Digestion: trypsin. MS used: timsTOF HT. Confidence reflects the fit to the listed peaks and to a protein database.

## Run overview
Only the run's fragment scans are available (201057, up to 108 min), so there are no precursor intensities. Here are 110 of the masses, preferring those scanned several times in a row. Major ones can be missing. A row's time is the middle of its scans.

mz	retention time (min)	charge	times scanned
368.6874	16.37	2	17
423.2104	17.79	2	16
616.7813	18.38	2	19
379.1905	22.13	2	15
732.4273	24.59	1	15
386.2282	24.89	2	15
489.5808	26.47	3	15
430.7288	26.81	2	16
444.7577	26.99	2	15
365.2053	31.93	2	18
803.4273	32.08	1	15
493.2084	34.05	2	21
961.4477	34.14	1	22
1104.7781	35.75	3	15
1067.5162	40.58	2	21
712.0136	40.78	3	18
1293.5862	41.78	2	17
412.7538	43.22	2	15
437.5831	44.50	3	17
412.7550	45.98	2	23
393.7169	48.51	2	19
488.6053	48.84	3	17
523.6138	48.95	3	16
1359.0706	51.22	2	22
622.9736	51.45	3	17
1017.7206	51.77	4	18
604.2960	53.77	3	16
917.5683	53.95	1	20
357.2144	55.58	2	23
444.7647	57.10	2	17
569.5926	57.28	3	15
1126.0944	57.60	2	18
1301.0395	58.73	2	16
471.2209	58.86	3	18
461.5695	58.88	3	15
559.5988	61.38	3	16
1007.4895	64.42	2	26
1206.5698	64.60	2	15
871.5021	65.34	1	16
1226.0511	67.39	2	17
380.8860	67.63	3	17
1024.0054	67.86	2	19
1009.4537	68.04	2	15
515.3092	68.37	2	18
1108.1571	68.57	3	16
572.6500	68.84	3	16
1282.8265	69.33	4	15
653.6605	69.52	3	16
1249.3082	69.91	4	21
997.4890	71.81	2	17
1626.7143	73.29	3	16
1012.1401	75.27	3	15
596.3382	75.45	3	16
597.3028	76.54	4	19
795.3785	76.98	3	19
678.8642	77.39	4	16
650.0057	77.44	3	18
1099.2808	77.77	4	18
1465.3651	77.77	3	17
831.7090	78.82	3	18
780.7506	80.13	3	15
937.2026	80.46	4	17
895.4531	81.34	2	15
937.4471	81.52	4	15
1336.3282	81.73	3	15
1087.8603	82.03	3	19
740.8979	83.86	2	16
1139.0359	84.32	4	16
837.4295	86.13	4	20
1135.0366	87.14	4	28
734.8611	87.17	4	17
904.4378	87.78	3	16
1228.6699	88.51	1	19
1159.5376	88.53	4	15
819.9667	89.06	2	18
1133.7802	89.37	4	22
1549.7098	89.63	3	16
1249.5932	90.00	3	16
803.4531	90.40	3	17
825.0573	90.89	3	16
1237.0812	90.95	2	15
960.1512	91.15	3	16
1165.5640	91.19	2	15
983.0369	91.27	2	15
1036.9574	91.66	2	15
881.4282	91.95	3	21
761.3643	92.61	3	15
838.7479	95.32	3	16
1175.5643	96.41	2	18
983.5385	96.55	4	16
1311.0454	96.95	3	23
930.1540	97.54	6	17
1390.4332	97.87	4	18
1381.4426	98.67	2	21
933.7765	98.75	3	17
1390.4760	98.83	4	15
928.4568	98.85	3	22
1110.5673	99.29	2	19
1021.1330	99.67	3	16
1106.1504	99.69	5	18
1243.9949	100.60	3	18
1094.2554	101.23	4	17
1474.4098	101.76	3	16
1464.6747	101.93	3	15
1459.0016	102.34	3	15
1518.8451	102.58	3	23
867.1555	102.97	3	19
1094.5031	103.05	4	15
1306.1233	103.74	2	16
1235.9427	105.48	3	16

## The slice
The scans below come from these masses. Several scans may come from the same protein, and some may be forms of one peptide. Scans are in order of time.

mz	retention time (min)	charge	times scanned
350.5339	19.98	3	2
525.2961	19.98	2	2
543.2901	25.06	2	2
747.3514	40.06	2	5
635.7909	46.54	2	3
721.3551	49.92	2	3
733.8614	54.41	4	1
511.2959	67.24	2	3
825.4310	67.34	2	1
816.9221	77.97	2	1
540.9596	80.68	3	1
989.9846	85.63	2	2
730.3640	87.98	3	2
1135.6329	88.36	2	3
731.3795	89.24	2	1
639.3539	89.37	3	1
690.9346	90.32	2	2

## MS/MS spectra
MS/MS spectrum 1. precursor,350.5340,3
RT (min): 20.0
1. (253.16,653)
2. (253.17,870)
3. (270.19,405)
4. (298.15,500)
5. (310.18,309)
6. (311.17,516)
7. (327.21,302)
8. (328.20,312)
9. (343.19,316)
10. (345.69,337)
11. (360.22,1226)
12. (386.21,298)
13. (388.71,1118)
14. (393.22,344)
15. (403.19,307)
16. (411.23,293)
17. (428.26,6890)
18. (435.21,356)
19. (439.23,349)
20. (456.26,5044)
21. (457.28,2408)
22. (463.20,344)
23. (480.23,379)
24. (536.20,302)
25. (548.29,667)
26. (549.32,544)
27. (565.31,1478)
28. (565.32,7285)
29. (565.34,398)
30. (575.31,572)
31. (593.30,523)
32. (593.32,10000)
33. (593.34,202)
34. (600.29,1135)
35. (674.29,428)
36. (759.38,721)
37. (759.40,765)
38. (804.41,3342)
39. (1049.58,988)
What each peak is: 360.22 is y3, 457.28 is y4, 270.19 is b2, 327.21 is b3, 456.26 is b4, 593.32 is b5, 345.69 is b6^2, 804.41 is b7, 343.19 is y3-17, 253.17 is b2-17, 310.18 is b3-17, 439.23 is b4-17, 575.31 is b5-18, 428.26 is a4, 565.32 is a5, 1049.58 is precursor
Best candidate: LRGEHPNVK
ID confidence: confident, 99%

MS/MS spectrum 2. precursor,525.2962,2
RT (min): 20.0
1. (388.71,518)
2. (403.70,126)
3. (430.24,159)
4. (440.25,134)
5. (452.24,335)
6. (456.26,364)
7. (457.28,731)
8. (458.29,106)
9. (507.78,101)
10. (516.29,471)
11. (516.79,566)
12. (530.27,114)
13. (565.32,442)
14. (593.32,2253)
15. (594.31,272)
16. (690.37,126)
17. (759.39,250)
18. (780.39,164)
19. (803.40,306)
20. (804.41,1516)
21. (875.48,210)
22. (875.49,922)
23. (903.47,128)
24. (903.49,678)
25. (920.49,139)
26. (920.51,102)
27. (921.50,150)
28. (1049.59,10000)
Same neutral mass as scan 1, in a different charge state and at about the same time. The peaks in common include scan 1's b4, b5, b7 and y4.
What each peak is: 457.28 is y4, 780.39 is y7, 456.26 is b4, 593.32 is b5, 690.37 is b6, 804.41 is b7, 903.49 is b8, 452.24 is b8^2, 440.25 is y4-17, 565.32 is a5, 875.49 is a8, 516.29 is precursor-18^2, 516.79 is precursor-17^2, 1049.59 is precursor
Best candidate: LRGEHPNVK
ID confidence: confident, 99%

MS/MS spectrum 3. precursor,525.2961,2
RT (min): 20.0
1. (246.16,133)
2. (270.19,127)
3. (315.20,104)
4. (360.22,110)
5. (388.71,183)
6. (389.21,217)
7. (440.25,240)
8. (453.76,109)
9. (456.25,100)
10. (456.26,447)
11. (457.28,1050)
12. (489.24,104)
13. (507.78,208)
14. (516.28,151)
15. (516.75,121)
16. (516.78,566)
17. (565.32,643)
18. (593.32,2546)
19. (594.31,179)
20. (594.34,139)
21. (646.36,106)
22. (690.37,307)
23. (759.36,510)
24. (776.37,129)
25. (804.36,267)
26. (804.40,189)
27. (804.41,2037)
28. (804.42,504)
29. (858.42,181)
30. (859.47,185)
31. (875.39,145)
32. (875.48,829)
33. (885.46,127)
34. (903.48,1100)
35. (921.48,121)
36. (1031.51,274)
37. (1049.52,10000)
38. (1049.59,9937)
Same precursor as scan 2 and at about the same time. Shared peaks include scan 2's b4, b5, b6, b7, b8 and y4.
What each peak is: 360.22 is y3, 457.28 is y4, 594.34 is y5, 270.19 is b2, 456.26 is b4, 593.32 is b5, 690.37 is b6, 804.41 is b7, 903.48 is b8, 440.25 is y4-17, 885.46 is b8-18, 565.32 is a5, 875.48 is a8, 516.78 is precursor-17^2, 1049.59 is precursor
Best candidate: LRGEHPNVK
ID confidence: confident, 99%

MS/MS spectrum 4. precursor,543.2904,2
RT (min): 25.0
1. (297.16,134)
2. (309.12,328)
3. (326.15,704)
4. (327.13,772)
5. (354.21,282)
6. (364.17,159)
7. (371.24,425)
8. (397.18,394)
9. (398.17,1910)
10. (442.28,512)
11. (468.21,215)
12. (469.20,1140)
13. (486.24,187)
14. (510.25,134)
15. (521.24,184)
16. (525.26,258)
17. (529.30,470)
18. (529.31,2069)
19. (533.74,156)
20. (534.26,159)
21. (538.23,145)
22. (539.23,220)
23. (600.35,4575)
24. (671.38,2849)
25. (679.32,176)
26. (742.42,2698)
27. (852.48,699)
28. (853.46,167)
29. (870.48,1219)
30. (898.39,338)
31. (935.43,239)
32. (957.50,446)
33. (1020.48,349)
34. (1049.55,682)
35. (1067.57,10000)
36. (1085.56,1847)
What each peak is: 371.24 is y3, 442.28 is y4, 529.31 is y5, 600.35 is y6, 671.38 is y7, 742.42 is y8, 870.48 is y9, 957.50 is y10, 354.21 is y3-17, 852.48 is y9-18, 853.46 is y9-17, 326.15 is b3-18, 327.13 is b3-17, 397.18 is b4-18, 398.17 is b4-17, 469.20 is b5-17
Best candidate: QSQAAASAPVR
ID confidence: confident, 99%

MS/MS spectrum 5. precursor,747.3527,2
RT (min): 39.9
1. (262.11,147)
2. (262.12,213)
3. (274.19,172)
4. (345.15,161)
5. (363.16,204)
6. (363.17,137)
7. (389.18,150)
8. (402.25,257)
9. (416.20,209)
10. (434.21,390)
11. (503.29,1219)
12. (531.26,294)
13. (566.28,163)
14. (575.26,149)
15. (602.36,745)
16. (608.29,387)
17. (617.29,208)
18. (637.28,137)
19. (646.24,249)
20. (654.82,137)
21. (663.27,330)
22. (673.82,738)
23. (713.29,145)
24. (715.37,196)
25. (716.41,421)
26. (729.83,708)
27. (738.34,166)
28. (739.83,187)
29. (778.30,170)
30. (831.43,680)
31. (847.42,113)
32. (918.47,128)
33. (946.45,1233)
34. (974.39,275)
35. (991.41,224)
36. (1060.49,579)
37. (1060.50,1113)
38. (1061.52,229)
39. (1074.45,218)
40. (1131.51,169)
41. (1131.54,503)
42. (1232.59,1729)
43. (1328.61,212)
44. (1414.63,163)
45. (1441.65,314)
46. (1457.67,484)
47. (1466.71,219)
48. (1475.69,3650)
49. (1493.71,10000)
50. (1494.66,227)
What each peak is: no ion series assigned
Best candidate: no confident match

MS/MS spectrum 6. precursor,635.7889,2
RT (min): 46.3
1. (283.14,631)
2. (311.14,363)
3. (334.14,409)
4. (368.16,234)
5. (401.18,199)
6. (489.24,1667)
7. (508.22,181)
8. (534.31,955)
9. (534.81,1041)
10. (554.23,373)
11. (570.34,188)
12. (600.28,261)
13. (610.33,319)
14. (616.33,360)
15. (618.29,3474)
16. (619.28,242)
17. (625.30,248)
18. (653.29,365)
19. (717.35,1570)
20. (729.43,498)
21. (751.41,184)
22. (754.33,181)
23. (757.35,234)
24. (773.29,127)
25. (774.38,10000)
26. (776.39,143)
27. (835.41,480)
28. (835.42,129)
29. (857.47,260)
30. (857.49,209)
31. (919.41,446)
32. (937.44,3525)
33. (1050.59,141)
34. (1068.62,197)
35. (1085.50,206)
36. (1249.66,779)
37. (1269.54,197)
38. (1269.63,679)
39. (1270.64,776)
What each peak is: 489.24 is y4, 618.29 is y5, 717.35 is y6, 774.38 is y7, 937.44 is y8, 334.14 is b3, 554.23 is b5, 653.29 is b6, 401.18 is y3-17, 757.35 is y7-17, 919.41 is y8-18, 625.30 is a6, 283.14 is int(FY-28), 311.14 is int(FY), 368.16 is int(FYG)
Best candidate: ADFYGVEAQDR
ID confidence: confident, 99%

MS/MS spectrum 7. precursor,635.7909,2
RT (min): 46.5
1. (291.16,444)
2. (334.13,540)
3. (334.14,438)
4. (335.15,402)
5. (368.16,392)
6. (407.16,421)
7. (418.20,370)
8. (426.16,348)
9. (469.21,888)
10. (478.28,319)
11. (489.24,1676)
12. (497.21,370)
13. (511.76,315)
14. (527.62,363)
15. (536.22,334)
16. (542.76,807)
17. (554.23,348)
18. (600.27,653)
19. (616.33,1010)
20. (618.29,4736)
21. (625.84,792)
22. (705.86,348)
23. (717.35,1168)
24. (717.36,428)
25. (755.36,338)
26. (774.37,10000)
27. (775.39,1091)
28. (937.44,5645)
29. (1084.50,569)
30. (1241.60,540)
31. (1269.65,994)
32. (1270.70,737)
The same precursor as scan 6 and at about the same time. The peaks in common include that scan's b3, b5, y4, y5, y6, y7 and y8.
What each peak is: 418.20 is y3, 489.24 is y4, 618.29 is y5, 717.35 is y6, 774.37 is y7, 937.44 is y8, 1084.50 is y9, 542.76 is y9^2, 600.27 is y10^2, 334.14 is b3, 497.21 is b4, 554.23 is b5, 536.22 is b5-18, 368.16 is int(FYG)
Best candidate: ADFYGVEAQDR
ID confidence: confident, 99%

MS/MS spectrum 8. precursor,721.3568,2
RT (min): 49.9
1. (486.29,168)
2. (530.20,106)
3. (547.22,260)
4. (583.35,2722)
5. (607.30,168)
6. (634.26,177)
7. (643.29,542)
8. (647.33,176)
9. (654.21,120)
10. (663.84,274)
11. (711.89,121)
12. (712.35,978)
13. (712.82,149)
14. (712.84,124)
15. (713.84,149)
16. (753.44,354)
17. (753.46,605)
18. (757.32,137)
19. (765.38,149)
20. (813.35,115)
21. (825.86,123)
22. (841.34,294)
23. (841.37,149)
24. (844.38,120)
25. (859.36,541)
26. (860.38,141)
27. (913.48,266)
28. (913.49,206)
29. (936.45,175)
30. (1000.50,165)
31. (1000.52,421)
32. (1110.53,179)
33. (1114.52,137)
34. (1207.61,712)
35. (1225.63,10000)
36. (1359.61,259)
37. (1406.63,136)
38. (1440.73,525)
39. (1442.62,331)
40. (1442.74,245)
What each peak is: 486.29 is y4, 583.35 is y5, 753.46 is y7, 913.48 is y8, 1000.52 is y9, 1225.63 is y11, 663.84 is y12^2, 859.36 is b8, 1207.61 is y11-18, 841.34 is b8-18, 712.35 is precursor-18^2, 712.84 is precursor-17^2, 643.29 is int(PQSC[Carbamidomethyl]GL)
Best candidate: DTPQSC[Carbamidomethyl]GLPPIEK
ID confidence: confident, 99%

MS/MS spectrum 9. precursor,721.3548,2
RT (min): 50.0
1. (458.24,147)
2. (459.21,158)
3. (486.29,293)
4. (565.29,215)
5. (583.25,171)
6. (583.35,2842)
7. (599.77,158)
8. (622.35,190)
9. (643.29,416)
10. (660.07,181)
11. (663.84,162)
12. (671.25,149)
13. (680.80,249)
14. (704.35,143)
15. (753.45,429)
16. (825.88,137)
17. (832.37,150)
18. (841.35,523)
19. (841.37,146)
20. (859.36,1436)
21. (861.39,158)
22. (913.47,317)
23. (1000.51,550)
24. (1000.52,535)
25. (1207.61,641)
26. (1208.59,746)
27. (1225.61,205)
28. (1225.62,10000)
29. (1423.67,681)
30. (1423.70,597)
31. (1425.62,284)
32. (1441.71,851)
Same precursor as scan 8 and at about the same time. Recurring here: scan 8's b8, y4, y5, y7, y8, y9, y11 and y12^2.
What each peak is: 486.29 is y4, 583.35 is y5, 753.45 is y7, 913.47 is y8, 1000.51 is y9, 1225.62 is y11, 663.84 is y12^2, 859.36 is b8, 1207.61 is y11-18, 1208.59 is y11-17, 671.25 is b6-18, 841.35 is b8-18, 643.29 is int(PQSC[Carbamidomethyl]GL)
Best candidate: DTPQSC[Carbamidomethyl]GLPPIEK
ID confidence: confident, 99%

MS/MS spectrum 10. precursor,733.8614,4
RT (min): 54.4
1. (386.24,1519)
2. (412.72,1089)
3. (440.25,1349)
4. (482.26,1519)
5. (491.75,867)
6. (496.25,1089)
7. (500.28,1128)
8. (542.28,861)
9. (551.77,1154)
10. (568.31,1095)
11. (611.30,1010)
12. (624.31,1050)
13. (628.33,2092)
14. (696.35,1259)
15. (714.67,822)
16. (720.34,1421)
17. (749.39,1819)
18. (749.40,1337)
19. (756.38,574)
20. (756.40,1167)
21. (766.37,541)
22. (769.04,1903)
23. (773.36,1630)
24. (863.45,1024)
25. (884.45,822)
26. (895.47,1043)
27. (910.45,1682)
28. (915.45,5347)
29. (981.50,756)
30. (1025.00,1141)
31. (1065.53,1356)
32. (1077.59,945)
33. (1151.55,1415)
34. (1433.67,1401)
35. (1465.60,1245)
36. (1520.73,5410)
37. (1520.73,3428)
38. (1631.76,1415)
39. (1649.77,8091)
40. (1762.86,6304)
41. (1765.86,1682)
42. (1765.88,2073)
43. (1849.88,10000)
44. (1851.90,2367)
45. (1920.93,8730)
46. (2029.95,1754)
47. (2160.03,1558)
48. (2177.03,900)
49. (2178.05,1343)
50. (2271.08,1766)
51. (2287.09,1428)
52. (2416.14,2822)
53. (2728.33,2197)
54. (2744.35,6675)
What each peak is: 386.24 is y4, 749.40 is y7, 863.45 is y8, 496.25 is y9^2, 624.31 is y11^2, 1520.73 is y13, 1649.77 is y14, 1762.86 is y15, 1849.88 is y16, 1920.93 is y17, 1025.00 is y18^2, 2177.03 is y19, 769.04 is y20^3, 2744.35 is y24, 915.45 is y24^3, 500.28 is b5, 628.33 is b6, 756.38 is b7, 884.45 is b8, 551.77 is y10-17^2, 1631.76 is y14-18, 2160.03 is y19-17, 2287.09 is y20-18, 2416.14 is y21-17, 482.26 is b5-18, 611.30 is b6-17, 1065.53 is b10-18, 440.25 is int(PTLQ), 568.31 is int(PTLQQ)
Best candidate: TSPTLQQQQASIESWQQQNPEHPAAK
ID confidence: confident, 99%

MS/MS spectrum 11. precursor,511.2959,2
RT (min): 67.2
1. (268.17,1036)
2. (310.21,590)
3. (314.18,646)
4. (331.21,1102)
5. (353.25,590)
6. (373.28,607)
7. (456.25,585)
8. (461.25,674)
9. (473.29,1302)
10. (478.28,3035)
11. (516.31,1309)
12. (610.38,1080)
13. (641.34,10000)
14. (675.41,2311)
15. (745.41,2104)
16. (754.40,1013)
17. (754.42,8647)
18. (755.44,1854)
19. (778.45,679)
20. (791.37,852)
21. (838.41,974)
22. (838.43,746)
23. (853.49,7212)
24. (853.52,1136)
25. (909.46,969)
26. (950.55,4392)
What each peak is: 331.21 is y3, 478.28 is y4, 641.34 is y5, 754.42 is y6, 853.49 is y7, 950.55 is y8, 268.17 is b3, 314.18 is y3-17, 461.25 is y4-17, 310.21 is int(PVL)
Best candidate: APVLYFVGR
ID confidence: confident, 99%

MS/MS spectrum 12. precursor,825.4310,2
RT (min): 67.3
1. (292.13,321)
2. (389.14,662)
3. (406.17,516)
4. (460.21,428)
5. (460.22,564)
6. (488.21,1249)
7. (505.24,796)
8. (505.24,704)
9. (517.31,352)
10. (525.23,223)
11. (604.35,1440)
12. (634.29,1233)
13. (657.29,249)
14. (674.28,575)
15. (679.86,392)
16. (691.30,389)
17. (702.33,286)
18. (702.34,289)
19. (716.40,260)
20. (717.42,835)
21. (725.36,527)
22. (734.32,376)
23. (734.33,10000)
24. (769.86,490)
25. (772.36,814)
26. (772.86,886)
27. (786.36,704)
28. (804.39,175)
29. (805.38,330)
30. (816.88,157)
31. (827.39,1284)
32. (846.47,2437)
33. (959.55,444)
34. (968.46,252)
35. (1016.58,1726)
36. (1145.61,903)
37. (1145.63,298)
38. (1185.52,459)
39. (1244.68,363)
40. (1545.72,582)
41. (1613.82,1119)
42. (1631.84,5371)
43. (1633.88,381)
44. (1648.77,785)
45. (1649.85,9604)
What each peak is: 517.31 is y5, 604.35 is y6, 717.42 is y7, 846.47 is y8, 959.55 is y9, 1016.58 is y10, 1145.61 is y11, 1244.68 is y12, 679.86 is y13^2, 292.13 is b2, 406.17 is b3, 505.24 is b4, 634.29 is b5, 691.30 is b6, 804.39 is b7, 389.14 is b3-17, 488.21 is b4-17, 674.28 is b6-17, 1649.85 is precursor
Best candidate: QYNVEGIELSTGAIR
ID confidence: confident, 99%

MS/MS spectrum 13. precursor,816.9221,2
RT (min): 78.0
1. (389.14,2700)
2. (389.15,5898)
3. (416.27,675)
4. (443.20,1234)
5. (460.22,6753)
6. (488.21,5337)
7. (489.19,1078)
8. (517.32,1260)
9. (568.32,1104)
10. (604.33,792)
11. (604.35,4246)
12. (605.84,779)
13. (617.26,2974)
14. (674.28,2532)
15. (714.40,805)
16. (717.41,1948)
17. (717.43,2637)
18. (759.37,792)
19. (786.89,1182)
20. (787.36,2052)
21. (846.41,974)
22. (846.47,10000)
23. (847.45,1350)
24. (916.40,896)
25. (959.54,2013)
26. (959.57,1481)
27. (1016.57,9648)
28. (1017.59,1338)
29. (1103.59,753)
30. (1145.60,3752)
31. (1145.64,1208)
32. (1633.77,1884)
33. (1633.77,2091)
Compared with scan 12, this peptide measures about 17.02 Da lighter. The peaks in common include that scan's y6, y7, y8, y9, y10 and y11. Moved by the same mass: that scan's b3 to 389.15, b4 to 488.21, b5 to 617.26, b6 to 674.28, b7 to 787.36.
What each peak is: 416.27 is y4, 604.35 is y6, 717.43 is y7, 846.47 is y8, 959.54 is y9, 1016.57 is y10, 1145.60 is y11, 389.15 is b3, 488.21 is b4, 617.26 is b5, 674.28 is b6, 787.36 is b7, 916.40 is b8, 460.22 is a4, 759.37 is a7
Best candidate: [Gln->pyro-Glu]-QYNVEGIELSTGAIR
ID confidence: confident, 99%

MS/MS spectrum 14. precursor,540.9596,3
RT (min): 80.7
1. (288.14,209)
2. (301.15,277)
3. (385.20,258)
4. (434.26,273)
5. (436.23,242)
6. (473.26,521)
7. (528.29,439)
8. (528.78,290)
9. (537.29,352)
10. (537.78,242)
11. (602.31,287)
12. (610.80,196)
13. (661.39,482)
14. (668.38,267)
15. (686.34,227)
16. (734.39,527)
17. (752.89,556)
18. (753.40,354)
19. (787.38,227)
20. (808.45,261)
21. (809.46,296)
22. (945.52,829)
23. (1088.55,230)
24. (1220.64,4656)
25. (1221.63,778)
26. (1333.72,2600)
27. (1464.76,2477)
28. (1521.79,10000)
What each peak is: 434.26 is y4, 661.39 is y6, 808.45 is y7, 945.52 is y8, 473.26 is y8^2, 537.29 is y9^2, 1220.64 is y10, 1333.72 is y11, 1464.76 is y12, 1521.79 is y13, 288.14 is b3, 528.29 is y9-18^2, 528.78 is y9-17^2, 602.31 is y10-17^2, 752.89 is y13-17^2
Best candidate: VGMIFQHFNLLSSK
ID confidence: confident, 99%

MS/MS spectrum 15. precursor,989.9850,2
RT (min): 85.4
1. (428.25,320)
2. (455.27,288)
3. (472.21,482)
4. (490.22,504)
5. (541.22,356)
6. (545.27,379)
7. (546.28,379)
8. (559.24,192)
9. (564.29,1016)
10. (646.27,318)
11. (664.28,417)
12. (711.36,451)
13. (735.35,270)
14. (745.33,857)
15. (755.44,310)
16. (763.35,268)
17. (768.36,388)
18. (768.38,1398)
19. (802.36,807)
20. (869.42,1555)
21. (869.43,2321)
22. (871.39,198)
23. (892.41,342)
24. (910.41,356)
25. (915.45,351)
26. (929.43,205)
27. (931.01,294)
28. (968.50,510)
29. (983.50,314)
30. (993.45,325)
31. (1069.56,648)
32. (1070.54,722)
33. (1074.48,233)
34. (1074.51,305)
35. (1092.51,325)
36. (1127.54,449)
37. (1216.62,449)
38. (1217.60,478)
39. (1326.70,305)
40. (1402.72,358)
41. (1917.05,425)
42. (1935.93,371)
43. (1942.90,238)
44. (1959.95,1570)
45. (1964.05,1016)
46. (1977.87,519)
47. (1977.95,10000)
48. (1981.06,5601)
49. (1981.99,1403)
What each peak is: 564.29 is y5, 711.36 is y6, 768.38 is y7, 869.43 is y8, 968.50 is y9, 1069.56 is y10, 1216.62 is y11, 1402.72 is y13, 490.22 is b5, 664.28 is b7, 763.35 is b8, 910.41 is b9, 472.21 is b5-18, 559.24 is b6-18, 646.27 is b7-18, 745.33 is b8-18, 892.41 is b9-18, 993.45 is b10-18, 1092.51 is b11-18, 735.35 is a8
Best candidate: ESSSVSSVFTVTGFNFAGR
ID confidence: confident, 99%

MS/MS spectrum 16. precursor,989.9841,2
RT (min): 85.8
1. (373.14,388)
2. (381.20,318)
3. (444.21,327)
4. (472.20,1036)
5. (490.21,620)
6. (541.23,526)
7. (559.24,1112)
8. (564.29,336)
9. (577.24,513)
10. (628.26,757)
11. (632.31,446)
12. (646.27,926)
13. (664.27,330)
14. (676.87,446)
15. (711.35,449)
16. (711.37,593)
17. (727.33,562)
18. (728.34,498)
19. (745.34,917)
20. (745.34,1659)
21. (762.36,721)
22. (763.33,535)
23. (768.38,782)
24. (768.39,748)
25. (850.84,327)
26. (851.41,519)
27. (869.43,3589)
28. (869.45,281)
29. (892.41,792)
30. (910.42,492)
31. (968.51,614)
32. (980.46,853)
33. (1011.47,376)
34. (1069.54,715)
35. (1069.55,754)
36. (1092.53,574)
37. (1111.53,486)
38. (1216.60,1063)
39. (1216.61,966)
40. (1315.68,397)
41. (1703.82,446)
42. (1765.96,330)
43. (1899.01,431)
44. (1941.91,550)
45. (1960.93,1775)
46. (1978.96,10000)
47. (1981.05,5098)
The same precursor as scan 15 and at about the same time. The peaks in common include scan 15's b9, y5, y6, y7, y8, y9, y10 and y11.
What each peak is: 564.29 is y5, 711.35 is y6, 768.38 is y7, 869.43 is y8, 968.51 is y9, 1069.54 is y10, 1216.61 is y11, 1315.68 is y12, 490.21 is b5, 577.24 is b6, 664.27 is b7, 910.42 is b9, 1011.47 is b10, 851.41 is y8-18, 373.14 is b4-18, 472.20 is b5-18, 559.24 is b6-18, 646.27 is b7-18, 745.34 is b8-18, 892.41 is b9-18, 1092.53 is b11-18, 1978.96 is precursor
Best candidate: ESSSVSSVFTVTGFNFAGR
ID confidence: confident, 99%

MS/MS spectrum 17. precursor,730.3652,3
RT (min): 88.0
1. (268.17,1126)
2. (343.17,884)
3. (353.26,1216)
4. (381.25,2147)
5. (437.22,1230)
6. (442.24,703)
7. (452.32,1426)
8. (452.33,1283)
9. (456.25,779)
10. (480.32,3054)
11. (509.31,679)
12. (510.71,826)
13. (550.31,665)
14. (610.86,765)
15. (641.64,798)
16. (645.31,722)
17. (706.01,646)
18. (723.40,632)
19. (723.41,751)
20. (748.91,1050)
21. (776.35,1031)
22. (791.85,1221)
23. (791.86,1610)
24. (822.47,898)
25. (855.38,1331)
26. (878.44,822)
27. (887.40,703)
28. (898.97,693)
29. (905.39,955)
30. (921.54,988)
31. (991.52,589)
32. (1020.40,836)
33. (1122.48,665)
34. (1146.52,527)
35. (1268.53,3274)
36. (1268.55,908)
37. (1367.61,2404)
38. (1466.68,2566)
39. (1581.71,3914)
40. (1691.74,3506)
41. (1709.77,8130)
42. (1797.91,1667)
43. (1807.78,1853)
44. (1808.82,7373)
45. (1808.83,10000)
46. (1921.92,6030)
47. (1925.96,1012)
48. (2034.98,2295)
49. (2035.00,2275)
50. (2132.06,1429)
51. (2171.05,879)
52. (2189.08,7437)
What each peak is: 437.22 is y3, 645.31 is y5, 776.35 is y6, 905.39 is y7, 510.71 is y8^2, 1268.53 is y10, 1367.61 is y11, 1466.68 is y12, 1581.71 is y13, 1709.77 is y14, 855.38 is y14^2, 1808.83 is y15, 1921.92 is y16, 2035.00 is y17, 2132.06 is y18, 268.17 is b3, 381.25 is b4, 480.32 is b5, 723.40 is b7, 822.47 is b8, 921.54 is b9, 887.40 is y7-18, 1691.74 is y14-18, 353.26 is a4, 2189.08 is precursor, 456.25 is int(LVQD)
Best candidate: GPLLVQDVVFTDEMAHFDR
ID confidence: confident, 99%

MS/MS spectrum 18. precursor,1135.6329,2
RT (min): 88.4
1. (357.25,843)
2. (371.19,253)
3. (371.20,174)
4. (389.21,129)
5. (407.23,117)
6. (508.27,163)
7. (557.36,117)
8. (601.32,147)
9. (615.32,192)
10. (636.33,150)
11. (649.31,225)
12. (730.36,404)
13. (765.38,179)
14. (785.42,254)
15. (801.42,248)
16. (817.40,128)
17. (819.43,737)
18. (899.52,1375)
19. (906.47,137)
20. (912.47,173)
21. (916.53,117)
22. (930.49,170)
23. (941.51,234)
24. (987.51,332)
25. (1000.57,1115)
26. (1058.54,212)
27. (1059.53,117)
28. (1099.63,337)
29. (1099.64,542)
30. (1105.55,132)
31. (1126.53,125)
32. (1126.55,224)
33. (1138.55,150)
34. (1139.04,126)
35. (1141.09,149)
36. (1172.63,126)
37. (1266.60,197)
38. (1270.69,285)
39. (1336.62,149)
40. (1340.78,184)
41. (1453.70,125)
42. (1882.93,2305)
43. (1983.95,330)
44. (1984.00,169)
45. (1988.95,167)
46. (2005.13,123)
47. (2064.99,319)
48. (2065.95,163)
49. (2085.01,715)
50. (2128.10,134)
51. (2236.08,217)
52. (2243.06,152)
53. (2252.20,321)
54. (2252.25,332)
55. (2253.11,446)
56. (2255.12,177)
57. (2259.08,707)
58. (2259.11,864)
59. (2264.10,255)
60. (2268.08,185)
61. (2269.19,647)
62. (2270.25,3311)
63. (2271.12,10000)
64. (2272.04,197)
What each peak is: 357.25 is y3, 899.52 is y9, 1000.57 is y10, 1099.64 is y11, 1340.78 is y13, 601.32 is b6, 730.36 is b7, 817.40 is b8, 930.49 is b9, 1058.54 is b10, 1270.69 is b12, 912.47 is b9-18, 2270.25 is precursor
Best candidate: GSLETLESLQIVTPSGTSIPLK
ID confidence: fairly confident, 90%

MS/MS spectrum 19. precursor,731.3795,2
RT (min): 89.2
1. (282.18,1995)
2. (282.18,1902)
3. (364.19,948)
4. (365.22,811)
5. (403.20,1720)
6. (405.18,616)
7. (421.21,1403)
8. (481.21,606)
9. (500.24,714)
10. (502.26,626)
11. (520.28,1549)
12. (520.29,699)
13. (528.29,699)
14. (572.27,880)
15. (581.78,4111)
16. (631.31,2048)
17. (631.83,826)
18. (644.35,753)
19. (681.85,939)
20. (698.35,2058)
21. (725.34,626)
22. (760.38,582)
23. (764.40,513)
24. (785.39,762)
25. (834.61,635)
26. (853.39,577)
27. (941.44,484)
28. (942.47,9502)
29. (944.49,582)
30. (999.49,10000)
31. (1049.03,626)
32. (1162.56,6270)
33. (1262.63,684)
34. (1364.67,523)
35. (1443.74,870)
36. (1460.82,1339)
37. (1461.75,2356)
What each peak is: 365.22 is y3, 698.35 is y6, 942.47 is y8, 999.49 is y9, 500.24 is y9^2, 1162.56 is y10, 581.78 is y10^2, 631.31 is y11^2, 681.85 is y12^2, 520.28 is b5, 764.40 is b7, 282.18 is b3-18, 502.26 is b5-18, 364.19 is int(TVY), 421.21 is int(TVYG)
Best candidate: VTVYGPFGEFFAK
ID confidence: confident, 99%

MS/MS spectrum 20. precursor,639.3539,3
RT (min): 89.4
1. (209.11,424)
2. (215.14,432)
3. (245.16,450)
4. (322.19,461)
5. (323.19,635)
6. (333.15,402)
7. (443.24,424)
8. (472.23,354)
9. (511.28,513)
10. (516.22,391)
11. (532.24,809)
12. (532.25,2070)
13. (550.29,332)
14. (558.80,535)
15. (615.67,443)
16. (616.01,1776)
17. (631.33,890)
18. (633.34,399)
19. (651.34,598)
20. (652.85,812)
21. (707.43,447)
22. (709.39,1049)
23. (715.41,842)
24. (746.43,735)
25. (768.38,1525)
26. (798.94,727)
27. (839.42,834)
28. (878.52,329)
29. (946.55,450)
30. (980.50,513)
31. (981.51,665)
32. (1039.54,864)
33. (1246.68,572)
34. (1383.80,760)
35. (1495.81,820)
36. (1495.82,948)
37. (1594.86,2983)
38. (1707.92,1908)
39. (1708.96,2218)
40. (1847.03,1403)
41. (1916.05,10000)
What each peak is: 532.25 is y4, 631.33 is y5, 768.38 is y6, 839.42 is y7, 1039.54 is y9, 1495.81 is y13, 1594.86 is y14, 1707.92 is y15, 615.67 is y16^3, 209.11 is b2, 322.19 is b3, 550.29 is b5, 651.34 is b6, 746.43 is b7-18, 946.55 is b9-18, 633.34 is precursor-18^3, 1916.05 is precursor
Best candidate: AHIVETLLSIAHVPMER
ID confidence: confident, 99%

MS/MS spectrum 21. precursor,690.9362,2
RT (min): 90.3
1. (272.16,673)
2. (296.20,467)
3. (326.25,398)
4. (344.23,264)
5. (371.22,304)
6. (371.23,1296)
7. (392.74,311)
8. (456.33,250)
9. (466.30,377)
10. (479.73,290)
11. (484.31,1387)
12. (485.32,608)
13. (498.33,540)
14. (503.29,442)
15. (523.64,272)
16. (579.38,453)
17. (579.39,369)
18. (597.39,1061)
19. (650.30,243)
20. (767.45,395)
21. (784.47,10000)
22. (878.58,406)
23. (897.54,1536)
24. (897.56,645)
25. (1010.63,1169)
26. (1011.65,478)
What each peak is: 503.29 is y5, 784.47 is y8, 392.74 is y8^2, 897.54 is y9, 1010.63 is y10, 272.16 is b3, 371.23 is b4, 484.31 is b5, 597.39 is b6, 878.58 is b9, 767.45 is y8-17, 466.30 is b5-18, 579.38 is b6-18
Best candidate: SLAVLLPALGVTAR
ID confidence: fairly confident, 90%

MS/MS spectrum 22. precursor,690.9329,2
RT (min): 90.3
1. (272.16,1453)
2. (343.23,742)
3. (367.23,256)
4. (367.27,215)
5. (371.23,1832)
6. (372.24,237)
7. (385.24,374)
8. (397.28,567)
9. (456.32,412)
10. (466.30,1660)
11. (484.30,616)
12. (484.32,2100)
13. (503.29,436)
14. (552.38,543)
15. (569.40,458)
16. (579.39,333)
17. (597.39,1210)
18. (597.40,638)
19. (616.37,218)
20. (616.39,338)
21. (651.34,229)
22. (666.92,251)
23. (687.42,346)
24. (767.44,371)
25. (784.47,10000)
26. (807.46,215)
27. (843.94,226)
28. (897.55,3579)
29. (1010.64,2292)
The same precursor as scan 21 and at about the same time. Shared peaks include that scan's b3, b4, b5, b6, y5, y8, y9 and y10.
What each peak is: 503.29 is y5, 616.37 is y6, 687.42 is y7, 784.47 is y8, 897.55 is y9, 1010.64 is y10, 272.16 is b3, 371.23 is b4, 484.32 is b5, 597.39 is b6, 767.44 is y8-17, 466.30 is b5-18, 579.39 is b6-18, 343.23 is a4, 456.32 is a5, 397.28 is int(LAVL)
Best candidate: SLAVLLPALGVTAR
ID confidence: confident, 99%

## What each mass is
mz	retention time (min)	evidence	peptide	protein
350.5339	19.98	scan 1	LRGEHPNVK	-
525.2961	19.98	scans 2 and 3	LRGEHPNVK	-
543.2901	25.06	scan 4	QSQAAASAPVR	-
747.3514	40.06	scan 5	unlabelled	-
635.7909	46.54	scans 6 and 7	ADFYGVEAQDR	-
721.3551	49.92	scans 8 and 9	DTPQSC[Carbamidomethyl]GLPPIEK	-
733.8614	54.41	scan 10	TSPTLQQQQASIESWQQQNPEHPAAK	-
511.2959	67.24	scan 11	APVLYFVGR	-
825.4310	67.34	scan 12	QYNVEGIELSTGAIR	-
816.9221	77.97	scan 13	[Gln->pyro-Glu]-QYNVEGIELSTGAIR	-
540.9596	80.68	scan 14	VGMIFQHFNLLSSK	-
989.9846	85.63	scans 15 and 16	ESSSVSSVFTVTGFNFAGR	-
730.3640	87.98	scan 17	GPLLVQDVVFTDEMAHFDR	CAT of Bos taurus, a contaminant
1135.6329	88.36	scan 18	GSLETLESLQIVTPSGTSIPLK	-
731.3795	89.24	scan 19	VTVYGPFGEFFAK	-
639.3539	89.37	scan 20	AHIVETLLSIAHVPMER	-
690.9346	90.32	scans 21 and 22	SLAVLLPALGVTAR	-